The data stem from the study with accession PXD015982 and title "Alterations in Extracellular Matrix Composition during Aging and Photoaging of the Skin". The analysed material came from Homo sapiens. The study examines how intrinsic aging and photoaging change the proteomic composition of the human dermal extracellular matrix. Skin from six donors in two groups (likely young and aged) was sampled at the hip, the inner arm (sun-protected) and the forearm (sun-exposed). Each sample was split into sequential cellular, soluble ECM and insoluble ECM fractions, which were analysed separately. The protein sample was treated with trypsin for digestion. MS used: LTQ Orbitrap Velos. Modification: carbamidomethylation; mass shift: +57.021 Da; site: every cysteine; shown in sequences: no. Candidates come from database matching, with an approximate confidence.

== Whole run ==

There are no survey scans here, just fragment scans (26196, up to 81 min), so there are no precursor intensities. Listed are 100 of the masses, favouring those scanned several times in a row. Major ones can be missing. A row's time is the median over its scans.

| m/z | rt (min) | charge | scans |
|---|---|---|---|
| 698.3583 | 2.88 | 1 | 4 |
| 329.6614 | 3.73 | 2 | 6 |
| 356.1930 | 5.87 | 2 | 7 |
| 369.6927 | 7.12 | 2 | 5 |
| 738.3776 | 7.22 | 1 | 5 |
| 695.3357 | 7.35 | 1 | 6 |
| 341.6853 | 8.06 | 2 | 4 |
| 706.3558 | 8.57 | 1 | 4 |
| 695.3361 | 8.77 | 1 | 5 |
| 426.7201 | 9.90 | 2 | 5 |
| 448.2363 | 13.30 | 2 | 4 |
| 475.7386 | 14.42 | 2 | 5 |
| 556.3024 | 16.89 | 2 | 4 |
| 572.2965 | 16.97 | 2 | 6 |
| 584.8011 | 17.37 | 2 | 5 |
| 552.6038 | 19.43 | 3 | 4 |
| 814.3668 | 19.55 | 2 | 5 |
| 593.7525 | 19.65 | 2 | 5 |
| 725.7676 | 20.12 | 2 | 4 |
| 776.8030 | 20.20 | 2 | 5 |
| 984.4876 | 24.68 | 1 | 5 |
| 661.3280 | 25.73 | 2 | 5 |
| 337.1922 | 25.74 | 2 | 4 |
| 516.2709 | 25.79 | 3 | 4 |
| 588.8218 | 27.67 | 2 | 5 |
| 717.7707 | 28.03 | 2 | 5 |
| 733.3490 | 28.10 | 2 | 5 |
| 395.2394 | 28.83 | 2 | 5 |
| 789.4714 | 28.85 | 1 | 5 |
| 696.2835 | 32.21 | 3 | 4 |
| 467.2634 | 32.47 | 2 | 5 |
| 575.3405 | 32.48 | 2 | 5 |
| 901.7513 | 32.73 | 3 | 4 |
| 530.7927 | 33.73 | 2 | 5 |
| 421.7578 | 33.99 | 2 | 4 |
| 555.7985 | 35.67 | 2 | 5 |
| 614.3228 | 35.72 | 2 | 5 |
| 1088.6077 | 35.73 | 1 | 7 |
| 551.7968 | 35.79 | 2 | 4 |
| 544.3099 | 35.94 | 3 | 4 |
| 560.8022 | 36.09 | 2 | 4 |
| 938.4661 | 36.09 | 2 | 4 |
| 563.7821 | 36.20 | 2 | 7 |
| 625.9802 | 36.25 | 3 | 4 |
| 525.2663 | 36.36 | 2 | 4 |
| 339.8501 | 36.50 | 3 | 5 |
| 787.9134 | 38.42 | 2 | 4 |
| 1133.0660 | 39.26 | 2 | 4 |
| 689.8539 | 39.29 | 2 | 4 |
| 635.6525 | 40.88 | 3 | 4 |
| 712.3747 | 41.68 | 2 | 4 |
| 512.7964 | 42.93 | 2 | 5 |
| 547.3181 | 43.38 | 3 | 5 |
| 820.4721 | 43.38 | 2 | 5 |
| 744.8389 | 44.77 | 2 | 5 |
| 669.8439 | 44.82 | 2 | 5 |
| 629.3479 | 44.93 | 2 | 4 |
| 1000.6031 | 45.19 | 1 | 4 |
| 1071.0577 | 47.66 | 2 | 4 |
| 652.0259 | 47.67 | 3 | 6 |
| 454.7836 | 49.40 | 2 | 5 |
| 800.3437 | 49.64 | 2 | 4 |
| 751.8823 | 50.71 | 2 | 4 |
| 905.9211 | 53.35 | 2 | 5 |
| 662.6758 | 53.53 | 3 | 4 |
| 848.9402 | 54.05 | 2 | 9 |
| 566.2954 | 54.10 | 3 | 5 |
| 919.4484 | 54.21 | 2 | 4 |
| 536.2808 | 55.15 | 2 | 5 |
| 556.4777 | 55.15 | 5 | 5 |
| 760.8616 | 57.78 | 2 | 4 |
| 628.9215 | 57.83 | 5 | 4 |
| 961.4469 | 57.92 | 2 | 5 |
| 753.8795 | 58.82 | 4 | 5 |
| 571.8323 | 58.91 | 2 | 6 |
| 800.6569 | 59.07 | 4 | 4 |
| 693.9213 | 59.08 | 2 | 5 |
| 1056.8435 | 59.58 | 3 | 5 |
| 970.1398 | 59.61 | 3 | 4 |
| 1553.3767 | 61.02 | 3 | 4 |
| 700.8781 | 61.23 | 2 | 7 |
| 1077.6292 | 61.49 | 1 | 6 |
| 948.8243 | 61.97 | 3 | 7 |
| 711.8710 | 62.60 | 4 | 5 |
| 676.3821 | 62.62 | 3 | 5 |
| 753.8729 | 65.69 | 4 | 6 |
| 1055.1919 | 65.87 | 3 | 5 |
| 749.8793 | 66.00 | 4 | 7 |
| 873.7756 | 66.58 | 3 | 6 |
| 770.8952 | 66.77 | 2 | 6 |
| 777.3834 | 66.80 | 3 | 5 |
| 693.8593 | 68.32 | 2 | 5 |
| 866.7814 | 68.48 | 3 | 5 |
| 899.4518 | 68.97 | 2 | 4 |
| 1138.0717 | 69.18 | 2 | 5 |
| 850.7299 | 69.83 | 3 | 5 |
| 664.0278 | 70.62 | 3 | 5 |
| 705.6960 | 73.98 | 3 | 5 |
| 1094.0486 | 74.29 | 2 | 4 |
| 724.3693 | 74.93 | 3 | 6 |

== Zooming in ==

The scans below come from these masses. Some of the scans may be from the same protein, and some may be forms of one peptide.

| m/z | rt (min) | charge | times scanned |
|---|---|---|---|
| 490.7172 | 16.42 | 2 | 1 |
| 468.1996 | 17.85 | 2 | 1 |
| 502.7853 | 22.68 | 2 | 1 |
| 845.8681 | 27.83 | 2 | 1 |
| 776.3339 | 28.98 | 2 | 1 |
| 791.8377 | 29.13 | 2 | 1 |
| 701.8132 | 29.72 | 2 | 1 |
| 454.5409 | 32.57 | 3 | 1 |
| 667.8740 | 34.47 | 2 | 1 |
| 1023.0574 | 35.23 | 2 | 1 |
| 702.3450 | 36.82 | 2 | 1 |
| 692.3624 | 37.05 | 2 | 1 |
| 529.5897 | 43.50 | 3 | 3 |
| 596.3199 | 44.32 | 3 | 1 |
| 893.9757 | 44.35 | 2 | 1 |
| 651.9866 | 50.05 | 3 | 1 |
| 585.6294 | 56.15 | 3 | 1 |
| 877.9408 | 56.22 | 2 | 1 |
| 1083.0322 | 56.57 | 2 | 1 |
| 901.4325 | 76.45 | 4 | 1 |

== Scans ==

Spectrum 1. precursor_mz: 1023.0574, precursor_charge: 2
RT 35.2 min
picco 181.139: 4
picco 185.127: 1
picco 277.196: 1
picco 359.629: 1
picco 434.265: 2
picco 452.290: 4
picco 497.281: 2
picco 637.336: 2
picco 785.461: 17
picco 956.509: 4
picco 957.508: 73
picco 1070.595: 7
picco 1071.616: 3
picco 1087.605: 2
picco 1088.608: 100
Plausible peptides: none found

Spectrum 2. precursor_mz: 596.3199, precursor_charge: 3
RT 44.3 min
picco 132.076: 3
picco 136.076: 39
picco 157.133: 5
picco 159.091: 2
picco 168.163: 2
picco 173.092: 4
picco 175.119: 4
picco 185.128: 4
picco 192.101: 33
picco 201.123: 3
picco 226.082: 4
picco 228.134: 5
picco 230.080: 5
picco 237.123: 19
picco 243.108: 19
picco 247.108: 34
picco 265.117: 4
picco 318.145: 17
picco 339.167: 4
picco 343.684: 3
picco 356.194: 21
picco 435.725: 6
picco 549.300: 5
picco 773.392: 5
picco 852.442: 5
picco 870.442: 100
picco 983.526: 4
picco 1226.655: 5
Plausible peptides: {"YTAILNQIPSHSSSIR": "90%"}
Assignments:
picco 132.076: 3 "unassigned"
picco 136.076: 39 "Imm-Y"
picco 157.133: 5 "internal AI-CO"
picco 159.091: 2 "unassigned"
picco 168.163: 2 "unassigned"
picco 173.092: 4 "internal TA"
picco 175.119: 4 "y(1)"
picco 185.128: 4 "internal AI"
picco 192.101: 33 "unassigned"
picco 201.123: 3 "internal SI"
picco 226.082: 4 "unassigned"
picco 228.134: 5 "internal LN"
picco 230.080: 5 "unassigned"
picco 237.123: 19 "a(2)"
picco 243.108: 19 "internal NQ"
picco 247.108: 34 "b(2)-H2O"
picco 265.117: 4 "b(2)"
picco 318.145: 17 "b(3)-H2O"
picco 339.167: 4 "unassigned"
picco 343.684: 3 "y(6) 2+"
picco 356.194: 21 "internal LNQ"
picco 435.725: 6 "y(8) 2+"
picco 549.300: 5 "y(5)"
picco 773.392: 5 "y(7)"
picco 852.442: 5 "y(8)-H2O"
picco 870.442: 100 "y(8)"
picco 983.526: 4 "y(9)"
picco 1226.655: 5 "unassigned"

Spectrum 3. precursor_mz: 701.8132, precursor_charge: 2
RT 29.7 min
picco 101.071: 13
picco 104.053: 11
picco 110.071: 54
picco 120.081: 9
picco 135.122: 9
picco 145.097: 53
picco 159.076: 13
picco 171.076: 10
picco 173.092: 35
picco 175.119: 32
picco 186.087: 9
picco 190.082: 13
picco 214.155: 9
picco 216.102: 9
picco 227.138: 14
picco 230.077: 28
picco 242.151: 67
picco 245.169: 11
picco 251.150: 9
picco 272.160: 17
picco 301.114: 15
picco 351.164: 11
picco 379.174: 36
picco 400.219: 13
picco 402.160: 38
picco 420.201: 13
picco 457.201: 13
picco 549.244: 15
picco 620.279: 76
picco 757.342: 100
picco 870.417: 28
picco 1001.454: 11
Plausible peptides: {"TANDMIHAENMR": "99%"}
Assignments:
picco 101.071: 13 "unassigned"
picco 104.053: 11 "Imm-M"
picco 110.071: 54 "Imm-H"
picco 120.081: 9 "unassigned"
picco 135.122: 9 "unassigned"
picco 145.097: 53 "a(2)"
picco 159.076: 13 "unassigned"
picco 171.076: 10 "unassigned"
picco 173.092: 35 "b(2)"
picco 175.119: 32 "y(1)"
picco 186.087: 9 "internal AN"
picco 190.082: 13 "unassigned"
picco 214.155: 9 "unassigned"
picco 216.102: 9 "unassigned"
picco 227.138: 14 "unassigned"
picco 230.077: 28 "internal ND"
picco 242.151: 67 "unassigned"
picco 245.169: 11 "unassigned"
picco 251.150: 9 "internal IH"
picco 272.160: 17 "unassigned"
picco 301.114: 15 "internal AND"
picco 351.164: 11 "unassigned"
picco 379.174: 36 "y(6) 2+"
picco 400.219: 13 "unassigned"
picco 402.160: 38 "b(4)"
picco 420.201: 13 "y(3)"
picco 457.201: 13 "unassigned"
picco 549.244: 15 "y(4)"
picco 620.279: 76 "y(5)"
picco 757.342: 100 "y(6)"
picco 870.417: 28 "y(7)"
picco 1001.454: 11 "y(8)"

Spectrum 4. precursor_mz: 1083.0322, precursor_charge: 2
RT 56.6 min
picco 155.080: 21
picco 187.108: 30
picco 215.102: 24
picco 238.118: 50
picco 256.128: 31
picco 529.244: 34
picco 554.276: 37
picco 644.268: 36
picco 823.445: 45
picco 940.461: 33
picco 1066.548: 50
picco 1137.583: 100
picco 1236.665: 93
Plausible peptides: {"DVAPGTLCDVAGWGIVNHAGR": "90%"}
Assignments:
picco 155.080: 21 "internal PG"
picco 187.108: 30 "a(2)"
picco 215.102: 24 "b(2)"
picco 238.118: 50 "internal PGT-H2O"
picco 256.128: 31 "internal PGT"
picco 529.244: 34 "internal PGTLC"
picco 554.276: 37 "y(5)"
picco 644.268: 36 "internal PGTLCD"
picco 823.445: 45 "y(8)"
picco 940.461: 33 "y(18) 2+"
picco 1066.548: 50 "y(10)"
picco 1137.583: 100 "y(11)"
picco 1236.665: 93 "y(12)"

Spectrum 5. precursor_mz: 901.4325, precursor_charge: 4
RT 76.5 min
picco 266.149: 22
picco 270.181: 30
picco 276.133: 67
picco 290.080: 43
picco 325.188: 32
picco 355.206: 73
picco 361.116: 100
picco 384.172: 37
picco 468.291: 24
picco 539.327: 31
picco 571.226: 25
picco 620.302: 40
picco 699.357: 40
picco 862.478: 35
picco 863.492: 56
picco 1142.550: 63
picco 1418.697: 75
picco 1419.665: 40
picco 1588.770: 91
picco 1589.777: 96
Plausible peptides: {"FQSSAVM(ox)ALQEACEAYLVGLFEDTNLCAIHAK": "90%"}
Assignments:
picco 266.149: 22 "unassigned"
picco 270.181: 30 "internal LVG"
picco 276.133: 67 "b(2)"
picco 290.080: 43 "internal CE"
picco 325.188: 32 "unassigned"
picco 355.206: 73 "y(3)"
picco 361.116: 100 "internal EAC"
picco 384.172: 37 "unassigned"
picco 468.291: 24 "y(4)"
picco 539.327: 31 "y(5)"
picco 571.226: 25 "unassigned"
picco 620.302: 40 "b(6)"
picco 699.357: 40 "y(6)"
picco 862.478: 35 "unassigned"
picco 863.492: 56 "unassigned"
picco 1142.550: 63 "y(10)"
picco 1418.697: 75 "unassigned"
picco 1419.665: 40 "unassigned"
picco 1588.770: 91 "y(14)"
picco 1589.777: 96 "y(14) isotope"

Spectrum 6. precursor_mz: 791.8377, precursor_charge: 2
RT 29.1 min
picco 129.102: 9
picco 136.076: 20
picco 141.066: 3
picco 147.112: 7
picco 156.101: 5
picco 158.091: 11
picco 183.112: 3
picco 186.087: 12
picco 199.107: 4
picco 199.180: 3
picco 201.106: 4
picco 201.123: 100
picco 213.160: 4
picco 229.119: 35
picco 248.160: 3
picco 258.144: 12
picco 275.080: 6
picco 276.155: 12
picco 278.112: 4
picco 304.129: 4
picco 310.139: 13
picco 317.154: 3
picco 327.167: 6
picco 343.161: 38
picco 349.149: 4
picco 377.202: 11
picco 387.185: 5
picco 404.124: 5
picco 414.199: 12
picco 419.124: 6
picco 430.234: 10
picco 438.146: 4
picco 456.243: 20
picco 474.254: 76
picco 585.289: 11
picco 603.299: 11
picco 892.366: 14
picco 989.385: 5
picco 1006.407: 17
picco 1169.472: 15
Plausible peptides: {"DINAYNCEEPTEK": "99%"}
Assignments:
picco 129.102: 9 "y(1)-H2O"
picco 136.076: 20 "Imm-Y"
picco 141.066: 3 "unassigned"
picco 147.112: 7 "y(1)"
picco 156.101: 5 "unassigned"
picco 158.091: 11 "internal NA-CO"
picco 183.112: 3 "unassigned"
picco 186.087: 12 "internal NA"
picco 199.107: 4 "internal PT"
picco 199.180: 3 "unassigned"
picco 201.106: 4 "unassigned"
picco 201.123: 100 "a(2)"
picco 213.160: 4 "unassigned"
picco 229.119: 35 "b(2)"
picco 248.160: 3 "unassigned"
picco 258.144: 12 "y(2)-H2O"
picco 275.080: 6 "internal NC"
picco 276.155: 12 "y(2)"
picco 278.112: 4 "internal YN"
picco 304.129: 4 "unassigned"
picco 310.139: 13 "unassigned"
picco 317.154: 3 "unassigned"
picco 327.167: 6 "unassigned"
picco 343.161: 38 "b(3)"
picco 349.149: 4 "internal NAY"
picco 377.202: 11 "y(3)"
picco 387.185: 5 "unassigned"
picco 404.124: 5 "internal NCE"
picco 414.199: 12 "b(4)"
picco 419.124: 6 "internal CEE"
picco 430.234: 10 "unassigned"
picco 438.146: 4 "internal YNC"
picco 456.243: 20 "y(4)-H2O"
picco 474.254: 76 "y(4)"
picco 585.289: 11 "y(5)-H2O"
picco 603.299: 11 "y(5)"
picco 892.366: 14 "y(7)"
picco 989.385: 5 "y(8)-NH3"
picco 1006.407: 17 "y(8)"
picco 1169.472: 15 "y(9)"

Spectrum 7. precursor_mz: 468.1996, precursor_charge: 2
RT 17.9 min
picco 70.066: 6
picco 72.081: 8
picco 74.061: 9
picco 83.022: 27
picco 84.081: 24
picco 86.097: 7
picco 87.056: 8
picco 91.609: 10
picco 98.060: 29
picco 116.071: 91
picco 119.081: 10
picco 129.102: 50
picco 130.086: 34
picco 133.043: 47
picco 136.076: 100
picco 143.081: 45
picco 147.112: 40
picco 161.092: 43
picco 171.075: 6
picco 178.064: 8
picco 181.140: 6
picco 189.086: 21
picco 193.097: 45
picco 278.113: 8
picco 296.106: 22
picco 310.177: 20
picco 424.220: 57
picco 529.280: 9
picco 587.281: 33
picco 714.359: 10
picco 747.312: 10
Plausible peptides: {"STCYGGYK": "99%"}
Assignments:
picco 70.066: 6 "unassigned"
picco 72.081: 8 "unassigned"
picco 74.061: 9 "Imm-T"
picco 83.022: 27 "unassigned"
picco 84.081: 24 "Imm-K-NH3"
picco 86.097: 7 "unassigned"
picco 87.056: 8 "unassigned"
picco 91.609: 10 "unassigned"
picco 98.060: 29 "unassigned"
picco 116.071: 91 "unassigned"
picco 119.081: 10 "unassigned"
picco 129.102: 50 "y(1)-H2O"
picco 130.086: 34 "y(1)-NH3"
picco 133.043: 47 "Imm-C(cam)"
picco 136.076: 100 "Imm-Y"
picco 143.081: 45 "unassigned"
picco 147.112: 40 "y(1)"
picco 161.092: 43 "a(2)"
picco 171.075: 6 "b(2)-H2O"
picco 178.064: 8 "unassigned"
picco 181.140: 6 "unassigned"
picco 189.086: 21 "b(2)"
picco 193.097: 45 "unassigned"
picco 278.113: 8 "internal YGG"
picco 296.106: 22 "unassigned"
picco 310.177: 20 "y(2)"
picco 424.220: 57 "y(4)"
picco 529.280: 9 "unassigned"
picco 587.281: 33 "y(5)"
picco 714.359: 10 "unassigned"
picco 747.312: 10 "y(6)"

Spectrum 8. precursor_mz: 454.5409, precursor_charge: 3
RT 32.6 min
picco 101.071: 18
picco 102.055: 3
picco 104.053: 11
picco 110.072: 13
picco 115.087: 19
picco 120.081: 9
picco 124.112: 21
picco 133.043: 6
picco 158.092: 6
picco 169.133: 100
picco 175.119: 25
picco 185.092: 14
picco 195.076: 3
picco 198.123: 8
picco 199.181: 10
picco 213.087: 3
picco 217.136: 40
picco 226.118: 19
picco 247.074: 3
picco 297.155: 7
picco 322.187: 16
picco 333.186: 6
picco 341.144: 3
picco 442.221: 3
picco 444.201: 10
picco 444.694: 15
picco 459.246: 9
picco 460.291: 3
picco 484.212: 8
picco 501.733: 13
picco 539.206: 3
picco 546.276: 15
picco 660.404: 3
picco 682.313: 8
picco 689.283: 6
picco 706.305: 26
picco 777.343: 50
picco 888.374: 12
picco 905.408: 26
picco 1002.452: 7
Plausible peptides: {"LMDPQACSHFR": "99%"}
Assignments:
picco 101.071: 18 "Imm-Q"
picco 102.055: 3 "unassigned"
picco 104.053: 11 "Imm-M"
picco 110.072: 13 "Imm-H"
picco 115.087: 19 "unassigned"
picco 120.081: 9 "Imm-F"
picco 124.112: 21 "unassigned"
picco 133.043: 6 "Imm-C(cam)"
picco 158.092: 6 "y(1)-NH3"
picco 169.133: 100 "unassigned"
picco 175.119: 25 "y(1)"
picco 185.092: 14 "internal DP-CO"
picco 195.076: 3 "unassigned"
picco 198.123: 8 "internal PQ-CO"
picco 199.181: 10 "unassigned"
picco 213.087: 3 "internal DP"
picco 217.136: 40 "a(2)"
picco 226.118: 19 "internal PQ"
picco 247.074: 3 "internal MD"
picco 297.155: 7 "internal PQA"
picco 322.187: 16 "y(2)"
picco 333.186: 6 "unassigned"
picco 341.144: 3 "internal DPQ"
picco 442.221: 3 "y(3)-NH3"
picco 444.201: 10 "y(7)-H2O 2+"
picco 444.694: 15 "y(7)-NH3 2+"
picco 459.246: 9 "y(3)"
picco 460.291: 3 "unassigned"
picco 484.212: 8 "unassigned"
picco 501.733: 13 "y(8) 2+"
picco 539.206: 3 "unassigned"
picco 546.276: 15 "y(4)"
picco 660.404: 3 "unassigned"
picco 682.313: 8 "unassigned"
picco 689.283: 6 "y(5)-NH3"
picco 706.305: 26 "y(5)"
picco 777.343: 50 "y(6)"
picco 888.374: 12 "y(7)-NH3"
picco 905.408: 26 "y(7)"
picco 1002.452: 7 "y(8)"

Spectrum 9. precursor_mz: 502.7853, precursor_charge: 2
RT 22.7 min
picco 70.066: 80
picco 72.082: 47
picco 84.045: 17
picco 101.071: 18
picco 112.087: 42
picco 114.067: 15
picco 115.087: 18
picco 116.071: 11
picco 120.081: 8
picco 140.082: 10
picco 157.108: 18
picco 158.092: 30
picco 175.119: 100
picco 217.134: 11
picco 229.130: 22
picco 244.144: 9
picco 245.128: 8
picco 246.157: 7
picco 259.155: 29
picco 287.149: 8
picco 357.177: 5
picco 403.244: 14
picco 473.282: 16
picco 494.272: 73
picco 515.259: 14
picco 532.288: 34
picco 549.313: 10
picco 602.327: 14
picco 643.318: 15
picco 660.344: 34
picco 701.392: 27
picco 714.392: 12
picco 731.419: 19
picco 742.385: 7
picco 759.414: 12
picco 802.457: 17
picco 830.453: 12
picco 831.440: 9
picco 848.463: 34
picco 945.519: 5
Plausible peptides: {"RFVEQVAR": "99%"}
Assignments:
picco 70.066: 80 "unassigned"
picco 72.082: 47 "Imm-V"
picco 84.045: 17 "Imm-E-H2O"
picco 101.071: 18 "Imm-Q"
picco 112.087: 42 "Imm-R-NH3"
picco 114.067: 15 "unassigned"
picco 115.087: 18 "unassigned"
picco 116.071: 11 "unassigned"
picco 120.081: 8 "Imm-F"
picco 140.082: 10 "unassigned"
picco 157.108: 18 "y(1)-H2O"
picco 158.092: 30 "y(1)-NH3"
picco 175.119: 100 "y(1)"
picco 217.134: 11 "unassigned"
picco 229.130: 22 "y(2)-NH3"
picco 244.144: 9 "unassigned"
picco 245.128: 8 "unassigned"
picco 246.157: 7 "y(2)"
picco 259.155: 29 "unassigned"
picco 287.149: 8 "b(2)-NH3"
picco 357.177: 5 "internal VEQ"
picco 403.244: 14 "b(3)"
picco 473.282: 16 "y(4)"
picco 494.272: 73 "parent-NH3 2+"
picco 515.259: 14 "b(4)-NH3"
picco 532.288: 34 "b(4)"
picco 549.313: 10 "unassigned"
picco 602.327: 14 "y(5)"
picco 643.318: 15 "b(5)-NH3"
picco 660.344: 34 "b(5)"
picco 701.392: 27 "y(6)"
picco 714.392: 12 "unassigned"
picco 731.419: 19 "a(6)"
picco 742.385: 7 "b(6)-NH3"
picco 759.414: 12 "b(6)"
picco 802.457: 17 "a(7)"
picco 830.453: 12 "b(7)"
picco 831.440: 9 "y(7)-NH3"
picco 848.463: 34 "y(7)"
picco 945.519: 5 "unassigned"

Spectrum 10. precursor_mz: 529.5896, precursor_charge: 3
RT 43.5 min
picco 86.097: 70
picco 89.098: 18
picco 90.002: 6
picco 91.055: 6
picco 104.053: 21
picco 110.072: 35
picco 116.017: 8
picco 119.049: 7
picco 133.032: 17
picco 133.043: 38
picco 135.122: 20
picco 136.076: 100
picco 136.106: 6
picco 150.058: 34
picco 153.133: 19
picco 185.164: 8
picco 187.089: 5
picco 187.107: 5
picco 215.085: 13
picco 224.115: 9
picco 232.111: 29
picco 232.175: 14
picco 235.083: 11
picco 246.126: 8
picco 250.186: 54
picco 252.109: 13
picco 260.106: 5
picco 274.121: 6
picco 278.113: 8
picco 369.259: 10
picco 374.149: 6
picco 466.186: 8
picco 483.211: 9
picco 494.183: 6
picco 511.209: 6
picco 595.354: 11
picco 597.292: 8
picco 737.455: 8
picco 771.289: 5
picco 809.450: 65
Plausible peptides: {"CVNHYGGYLCLPK(+6)": "85%"}
Assignments:
picco 86.097: 70 "Imm-L/I"
picco 89.098: 18 "unassigned"
picco 90.002: 6 "unassigned"
picco 91.055: 6 "unassigned"
picco 104.053: 21 "unassigned"
picco 110.072: 35 "Imm-H"
picco 116.017: 8 "unassigned"
picco 119.049: 7 "unassigned"
picco 133.032: 17 "unassigned"
picco 133.043: 38 "a(1)"
picco 135.122: 20 "y(1)-H2O"
picco 136.076: 100 "Imm-Y"
picco 136.106: 6 "y(1)-NH3"
picco 150.058: 34 "unassigned"
picco 153.133: 19 "y(1)"
picco 185.164: 8 "unassigned"
picco 187.089: 5 "unassigned"
picco 187.107: 5 "unassigned"
picco 215.085: 13 "unassigned"
picco 224.115: 9 "internal NH-CO"
picco 232.111: 29 "a(2)"
picco 232.175: 14 "y(2)-H2O"
picco 235.083: 11 "unassigned"
picco 246.126: 8 "internal LC-CO"
picco 250.186: 54 "y(2)"
picco 252.109: 13 "internal NH"
picco 260.106: 5 "b(2)"
picco 274.121: 6 "internal LC"
picco 278.113: 8 "internal YGG"
picco 369.259: 10 "unassigned"
picco 374.149: 6 "b(3)"
picco 466.186: 8 "unassigned"
picco 483.211: 9 "a(4)"
picco 494.183: 6 "b(4)-NH3"
picco 511.209: 6 "b(4)"
picco 595.354: 11 "unassigned"
picco 597.292: 8 "unassigned"
picco 737.455: 8 "unassigned"
picco 771.289: 5 "b(7)-NH3"
picco 809.450: 65 "unassigned"

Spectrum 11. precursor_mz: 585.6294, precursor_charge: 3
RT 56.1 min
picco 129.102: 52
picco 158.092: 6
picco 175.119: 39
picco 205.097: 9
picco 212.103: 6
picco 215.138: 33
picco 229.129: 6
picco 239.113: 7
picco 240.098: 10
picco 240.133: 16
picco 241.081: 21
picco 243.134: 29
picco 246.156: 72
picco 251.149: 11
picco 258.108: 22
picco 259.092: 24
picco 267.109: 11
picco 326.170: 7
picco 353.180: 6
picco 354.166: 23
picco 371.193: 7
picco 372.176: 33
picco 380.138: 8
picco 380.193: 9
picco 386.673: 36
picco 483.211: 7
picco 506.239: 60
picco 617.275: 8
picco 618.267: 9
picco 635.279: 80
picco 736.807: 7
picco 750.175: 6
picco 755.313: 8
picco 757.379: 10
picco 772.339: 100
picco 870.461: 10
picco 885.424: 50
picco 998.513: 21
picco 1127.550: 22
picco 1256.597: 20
Plausible peptides: {"KQELEEILHEMEAR": "99%"}
Assignments:
picco 129.102: 52 "unassigned"
picco 158.092: 6 "y(1)-NH3"
picco 175.119: 39 "y(1)"
picco 205.097: 9 "unassigned"
picco 212.103: 6 "unassigned"
picco 215.138: 33 "internal EL-CO"
picco 229.129: 6 "y(2)-NH3"
picco 239.113: 7 "internal HE-CO"
picco 240.098: 10 "internal QE-H2O"
picco 240.133: 16 "b(2)-NH3"
picco 241.081: 21 "internal EE-H2O"
picco 243.134: 29 "internal EL"
picco 246.156: 72 "y(2)"
picco 251.149: 11 "internal LH"
picco 258.108: 22 "internal QE"
picco 259.092: 24 "internal EE"
picco 267.109: 11 "internal HE"
picco 326.170: 7 "unassigned"
picco 353.180: 6 "internal QEL-H2O"
picco 354.166: 23 "internal ELE-H2O"
picco 371.193: 7 "internal QEL"
picco 372.176: 33 "internal ELE"
picco 380.138: 8 "unassigned"
picco 380.193: 9 "internal LHE"
picco 386.673: 36 "y(6) 2+"
picco 483.211: 7 "unassigned"
picco 506.239: 60 "y(4)"
picco 617.275: 8 "y(5)-H2O"
picco 618.267: 9 "unassigned"
picco 635.279: 80 "y(5)"
picco 736.807: 7 "unassigned"
picco 750.175: 6 "unassigned"
picco 755.313: 8 "y(6)-NH3"
picco 757.379: 10 "b(6)"
picco 772.339: 100 "y(6)"
picco 870.461: 10 "b(7)"
picco 885.424: 50 "y(7)"
picco 998.513: 21 "y(8)"
picco 1127.550: 22 "y(9)"
picco 1256.597: 20 "y(10)"

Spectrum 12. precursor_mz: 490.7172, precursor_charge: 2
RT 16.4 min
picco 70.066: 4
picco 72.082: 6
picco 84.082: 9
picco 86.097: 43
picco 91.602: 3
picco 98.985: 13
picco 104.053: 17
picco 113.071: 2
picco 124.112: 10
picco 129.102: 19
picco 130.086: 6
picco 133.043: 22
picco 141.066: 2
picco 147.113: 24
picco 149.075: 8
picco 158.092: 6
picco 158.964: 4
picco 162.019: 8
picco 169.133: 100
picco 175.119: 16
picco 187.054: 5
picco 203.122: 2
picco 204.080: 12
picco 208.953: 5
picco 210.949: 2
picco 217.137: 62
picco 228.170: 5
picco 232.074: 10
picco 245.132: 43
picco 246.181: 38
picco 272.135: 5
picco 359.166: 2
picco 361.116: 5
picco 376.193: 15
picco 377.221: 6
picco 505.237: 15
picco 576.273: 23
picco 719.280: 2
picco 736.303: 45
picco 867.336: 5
Plausible peptides: {"LMCAESNR": "99%"}
Assignments:
picco 70.066: 4 "unassigned"
picco 72.082: 6 "unassigned"
picco 84.082: 9 "unassigned"
picco 86.097: 43 "Imm-L/I"
picco 91.602: 3 "unassigned"
picco 98.985: 13 "unassigned"
picco 104.053: 17 "Imm-M"
picco 113.071: 2 "unassigned"
picco 124.112: 10 "unassigned"
picco 129.102: 19 "unassigned"
picco 130.086: 6 "unassigned"
picco 133.043: 22 "Imm-C(cam)"
picco 141.066: 2 "unassigned"
picco 147.113: 24 "unassigned"
picco 149.075: 8 "unassigned"
picco 158.092: 6 "y(1)-NH3"
picco 158.964: 4 "unassigned"
picco 162.019: 8 "unassigned"
picco 169.133: 100 "unassigned"
picco 175.119: 16 "y(1)"
picco 187.054: 5 "unassigned"
picco 203.122: 2 "unassigned"
picco 204.080: 12 "internal CA-CO"
picco 208.953: 5 "unassigned"
picco 210.949: 2 "unassigned"
picco 217.137: 62 "a(2)"
picco 228.170: 5 "unassigned"
picco 232.074: 10 "internal CA"
picco 245.132: 43 "b(2)"
picco 246.181: 38 "unassigned"
picco 272.135: 5 "y(2)-NH3"
picco 359.166: 2 "y(3)-NH3"
picco 361.116: 5 "internal CAE"
picco 376.193: 15 "y(3)"
picco 377.221: 6 "unassigned"
picco 505.237: 15 "y(4)"
picco 576.273: 23 "y(5)"
picco 719.280: 2 "y(6)-NH3"
picco 736.303: 45 "y(6)"
picco 867.336: 5 "y(7)"

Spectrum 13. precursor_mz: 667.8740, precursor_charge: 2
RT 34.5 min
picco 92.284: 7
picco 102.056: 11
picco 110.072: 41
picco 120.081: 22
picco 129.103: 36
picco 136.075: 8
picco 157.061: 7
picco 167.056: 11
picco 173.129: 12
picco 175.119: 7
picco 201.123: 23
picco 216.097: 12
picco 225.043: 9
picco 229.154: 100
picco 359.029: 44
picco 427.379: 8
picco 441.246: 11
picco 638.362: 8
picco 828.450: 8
Plausible peptides: no reliable match

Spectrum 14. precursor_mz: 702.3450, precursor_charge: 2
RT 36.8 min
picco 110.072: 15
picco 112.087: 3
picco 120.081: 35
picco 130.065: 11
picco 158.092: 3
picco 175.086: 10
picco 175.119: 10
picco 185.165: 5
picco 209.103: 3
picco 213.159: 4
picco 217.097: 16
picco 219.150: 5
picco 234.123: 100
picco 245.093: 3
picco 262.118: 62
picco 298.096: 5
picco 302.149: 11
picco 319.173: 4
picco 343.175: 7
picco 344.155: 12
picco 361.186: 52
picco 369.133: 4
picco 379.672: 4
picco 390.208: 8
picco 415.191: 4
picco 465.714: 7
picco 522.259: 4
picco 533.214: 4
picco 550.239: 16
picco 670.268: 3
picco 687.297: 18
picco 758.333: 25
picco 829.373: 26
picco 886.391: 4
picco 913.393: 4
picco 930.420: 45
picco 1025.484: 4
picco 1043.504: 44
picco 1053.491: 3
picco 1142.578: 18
Plausible peptides: {"NFVLTAAHCAGRS": "99%"}
Assignments:
picco 110.072: 15 "Imm-H"
picco 112.087: 3 "Imm-R-NH3"
picco 120.081: 35 "Imm-F"
picco 130.065: 11 "unassigned"
picco 158.092: 3 "unassigned"
picco 175.086: 10 "unassigned"
picco 175.119: 10 "unassigned"
picco 185.165: 5 "internal VL-CO"
picco 209.103: 3 "internal AH"
picco 213.159: 4 "internal VL"
picco 217.097: 16 "unassigned"
picco 219.150: 5 "unassigned"
picco 234.123: 100 "a(2)"
picco 245.093: 3 "b(2)-NH3"
picco 262.118: 62 "b(2)"
picco 298.096: 5 "internal HC"
picco 302.149: 11 "y(3)-NH3"
picco 319.173: 4 "y(3)"
picco 343.175: 7 "b(3)-H2O"
picco 344.155: 12 "y(6) 2+"
picco 361.186: 52 "b(3)"
picco 369.133: 4 "internal AHC"
picco 379.672: 4 "y(7) 2+"
picco 390.208: 8 "y(4)"
picco 415.191: 4 "y(8) 2+"
picco 465.714: 7 "y(9) 2+"
picco 522.259: 4 "y(10) 2+"
picco 533.214: 4 "y(5)-NH3"
picco 550.239: 16 "y(5)"
picco 670.268: 3 "y(6)-NH3"
picco 687.297: 18 "y(6)"
picco 758.333: 25 "y(7)"
picco 829.373: 26 "y(8)"
picco 886.391: 4 "unassigned"
picco 913.393: 4 "y(9)-NH3"
picco 930.420: 45 "y(9)"
picco 1025.484: 4 "y(10)-H2O"
picco 1043.504: 44 "y(10)"
picco 1053.491: 3 "unassigned"
picco 1142.578: 18 "y(11)"

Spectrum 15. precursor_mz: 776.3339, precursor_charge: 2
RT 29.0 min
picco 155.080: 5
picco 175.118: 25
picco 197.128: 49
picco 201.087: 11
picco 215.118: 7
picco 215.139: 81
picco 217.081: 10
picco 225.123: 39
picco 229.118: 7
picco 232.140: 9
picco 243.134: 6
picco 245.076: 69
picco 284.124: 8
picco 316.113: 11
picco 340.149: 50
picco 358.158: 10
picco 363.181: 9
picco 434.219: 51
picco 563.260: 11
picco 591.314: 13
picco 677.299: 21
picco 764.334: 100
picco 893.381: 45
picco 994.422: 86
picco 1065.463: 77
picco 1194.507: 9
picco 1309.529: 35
Plausible peptides: {"ELDEATESNEAMGR": "99%"}
Assignments:
picco 155.080: 5 "unassigned"
picco 175.118: 25 "y(1)"
picco 197.128: 49 "unassigned"
picco 201.087: 11 "internal EA"
picco 215.118: 7 "y(2)-NH3"
picco 215.139: 81 "a(2)"
picco 217.081: 10 "internal ES"
picco 225.123: 39 "b(2)-H2O"
picco 229.118: 7 "internal LD"
picco 232.140: 9 "y(2)"
picco 243.134: 6 "b(2)"
picco 245.076: 69 "internal DE"
picco 284.124: 8 "unassigned"
picco 316.113: 11 "internal DEA"
picco 340.149: 50 "b(3)-H2O"
picco 358.158: 10 "b(3)"
picco 363.181: 9 "y(3)"
picco 434.219: 51 "y(4)"
picco 563.260: 11 "y(5)"
picco 591.314: 13 "unassigned"
picco 677.299: 21 "y(6)"
picco 764.334: 100 "y(7)"
picco 893.381: 45 "y(8)"
picco 994.422: 86 "y(9)"
picco 1065.463: 77 "y(10)"
picco 1194.507: 9 "y(11)"
picco 1309.529: 35 "y(12)"

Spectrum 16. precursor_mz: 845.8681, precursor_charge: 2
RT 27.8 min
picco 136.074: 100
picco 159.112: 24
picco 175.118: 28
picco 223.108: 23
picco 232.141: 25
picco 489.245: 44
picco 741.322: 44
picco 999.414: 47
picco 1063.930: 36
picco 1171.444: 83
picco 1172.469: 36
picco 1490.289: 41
Plausible peptides: {"VSYGIGDEEHDQEGR": "90%"}
Assignments:
picco 136.074: 100 "Imm-Y"
picco 159.112: 24 "a(2)"
picco 175.118: 28 "y(1)"
picco 223.108: 23 "unassigned"
picco 232.141: 25 "y(2)"
picco 489.245: 44 "y(4)"
picco 741.322: 44 "y(6)"
picco 999.414: 47 "y(8)"
picco 1063.930: 36 "unassigned"
picco 1171.444: 83 "y(10)"
picco 1172.469: 36 "unassigned"
picco 1490.289: 41 "unassigned"

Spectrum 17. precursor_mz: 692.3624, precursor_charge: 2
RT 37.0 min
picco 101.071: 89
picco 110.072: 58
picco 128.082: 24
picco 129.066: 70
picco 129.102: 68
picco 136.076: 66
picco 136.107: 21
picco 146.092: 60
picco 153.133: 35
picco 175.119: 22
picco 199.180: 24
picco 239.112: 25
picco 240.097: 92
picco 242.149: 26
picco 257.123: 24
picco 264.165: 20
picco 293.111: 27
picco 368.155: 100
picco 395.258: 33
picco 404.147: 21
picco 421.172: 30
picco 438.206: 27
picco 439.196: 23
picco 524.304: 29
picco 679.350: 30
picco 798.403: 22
Plausible peptides: no reliable match

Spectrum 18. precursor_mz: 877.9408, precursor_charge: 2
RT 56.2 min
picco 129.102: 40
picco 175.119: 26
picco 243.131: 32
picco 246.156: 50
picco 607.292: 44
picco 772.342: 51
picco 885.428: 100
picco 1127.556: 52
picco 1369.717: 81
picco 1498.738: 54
The same neutral mass as scan 11, in a different charge state and at about the same time. Recurring here: scan 11's y(1), y(2), y(6), y(7) and y(9).
Plausible peptides: {"KQELEEILHEMEAR": "90%"}
Assignments:
picco 129.102: 40 "unassigned"
picco 175.119: 26 "y(1)"
picco 243.131: 32 "unassigned"
picco 246.156: 50 "y(2)"
picco 607.292: 44 "unassigned"
picco 772.342: 51 "y(6)"
picco 885.428: 100 "y(7)"
picco 1127.556: 52 "y(9)"
picco 1369.717: 81 "unassigned"
picco 1498.738: 54 "y(12)"

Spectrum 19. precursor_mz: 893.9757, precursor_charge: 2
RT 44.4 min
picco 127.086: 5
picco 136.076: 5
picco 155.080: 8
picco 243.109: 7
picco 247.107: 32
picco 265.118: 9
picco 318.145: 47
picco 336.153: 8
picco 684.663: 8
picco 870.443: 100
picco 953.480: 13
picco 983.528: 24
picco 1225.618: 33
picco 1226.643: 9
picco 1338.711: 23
The same neutral mass as scan 2, in a different charge state and at about the same time. Shared peaks include scan 2's b(2), y(8) and y(9).
Plausible peptides: {"YTAILNQIPSHSSSIR": "90%"}
Assignments:
picco 127.086: 5 "unassigned"
picco 136.076: 5 "Imm-Y"
picco 155.080: 8 "unassigned"
picco 243.109: 7 "internal NQ"
picco 247.107: 32 "b(2)-H2O"
picco 265.118: 9 "b(2)"
picco 318.145: 47 "b(3)-H2O"
picco 336.153: 8 "b(3)"
picco 684.663: 8 "unassigned"
picco 870.443: 100 "y(8)"
picco 953.480: 13 "unassigned"
picco 983.528: 24 "y(9)"
picco 1225.618: 33 "y(11)"
picco 1226.643: 9 "unassigned"
picco 1338.711: 23 "y(12)"

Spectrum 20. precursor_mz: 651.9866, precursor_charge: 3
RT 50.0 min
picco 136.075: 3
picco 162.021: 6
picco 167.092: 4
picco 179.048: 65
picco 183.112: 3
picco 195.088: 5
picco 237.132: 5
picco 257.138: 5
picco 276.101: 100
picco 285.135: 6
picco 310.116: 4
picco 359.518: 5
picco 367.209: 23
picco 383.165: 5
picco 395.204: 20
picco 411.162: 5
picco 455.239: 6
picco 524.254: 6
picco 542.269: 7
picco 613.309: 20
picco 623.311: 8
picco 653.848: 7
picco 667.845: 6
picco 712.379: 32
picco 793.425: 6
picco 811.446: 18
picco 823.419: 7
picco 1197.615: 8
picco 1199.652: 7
Plausible peptides: {"GTVHFAVVITDGHVTGSPC": "99%"}
Assignments:
picco 136.075: 3 "unassigned"
picco 162.021: 6 "unassigned"
picco 167.092: 4 "internal GH-CO"
picco 179.048: 65 "y(1)"
picco 183.112: 3 "unassigned"
picco 195.088: 5 "internal GH"
picco 237.132: 5 "internal VH"
picco 257.138: 5 "internal HF-CO"
picco 276.101: 100 "y(2)"
picco 285.135: 6 "internal HF"
picco 310.116: 4 "internal DGH"
picco 359.518: 5 "unassigned"
picco 367.209: 23 "a(4)"
picco 383.165: 5 "unassigned"
picco 395.204: 20 "b(4)"
picco 411.162: 5 "internal TDGH"
picco 455.239: 6 "internal VHFA"
picco 524.254: 6 "unassigned"
picco 542.269: 7 "b(5)"
picco 613.309: 20 "b(6)"
picco 623.311: 8 "unassigned"
picco 653.848: 7 "unassigned"
picco 667.845: 6 "b(13) 2+"
picco 712.379: 32 "b(7)"
picco 793.425: 6 "unassigned"
picco 811.446: 18 "b(8)"
picco 823.419: 7 "unassigned"
picco 1197.615: 8 "b(12)"
picco 1199.652: 7 "unassigned"

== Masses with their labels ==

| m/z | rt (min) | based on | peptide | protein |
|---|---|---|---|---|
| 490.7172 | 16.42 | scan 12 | LMCAESNR | CFD |
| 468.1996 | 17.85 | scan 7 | STCYGGYK | FBN1 |
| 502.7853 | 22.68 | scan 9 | RFVEQVAR | COL6A2 |
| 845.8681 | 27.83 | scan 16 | VSYGIGDEEHDQEGR | APEX1 |
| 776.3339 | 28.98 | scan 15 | ELDEATESNEAMGR | MYH11 |
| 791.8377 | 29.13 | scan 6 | DINAYNCEEPTEK | PRDX6 |
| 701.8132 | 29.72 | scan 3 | TANDMIHAENMR | MSN |
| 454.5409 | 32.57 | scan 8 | LMDPQACSHFR | CMA1 |
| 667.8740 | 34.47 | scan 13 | unknown | - |
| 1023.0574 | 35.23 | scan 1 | unknown | - |
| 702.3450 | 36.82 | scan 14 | NFVLTAAHCAGRS | CMA1 |
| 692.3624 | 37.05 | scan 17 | unknown | - |
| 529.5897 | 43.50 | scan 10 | CVNHYGGYLCLPK(+6) | EFEMP1 |
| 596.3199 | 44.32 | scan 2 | YTAILNQIPSHSSSIR | COL14A1 |
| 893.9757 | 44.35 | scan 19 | YTAILNQIPSHSSSIR | COL14A1 |
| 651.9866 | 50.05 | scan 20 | GTVHFAVVITDGHVTGSPC | COL6A2 |
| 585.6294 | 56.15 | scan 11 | KQELEEILHEMEAR | MYH11 |
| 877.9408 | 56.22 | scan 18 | KQELEEILHEMEAR | MYH11 |
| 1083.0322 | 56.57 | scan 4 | DVAPGTLCDVAGWGIVNHAGR | CFD |
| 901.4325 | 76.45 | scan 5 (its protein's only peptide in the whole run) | FQSSAVM(ox)ALQEACEAYLVGLFEDTNLCAIHAK | H3C1 (rests on one peptide) |

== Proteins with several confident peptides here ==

- Scans 4 and 12: 2 peptides of Complement factor D (CFD, P00746). These scans cover residues 141-161 and 193-200 of its 253 residues.
- Scans 8 and 14: 2 peptides of Chymase (CMA1, P23946). These scans cover residues 59-71 and 169-179 of its 247 residues.
- Scans 9 and 20: 2 peptides of Collagen alpha-2(VI) chain (COL6A2, P12110). These scans cover residues 152-170 and 854-861 of its 1019 residues.
- Scans 11, 15 and 18: 2 peptides of Myosin-11 (MYH11, P35749). These scans cover residues 917-930 and 1906-1919 of its 1972 residues.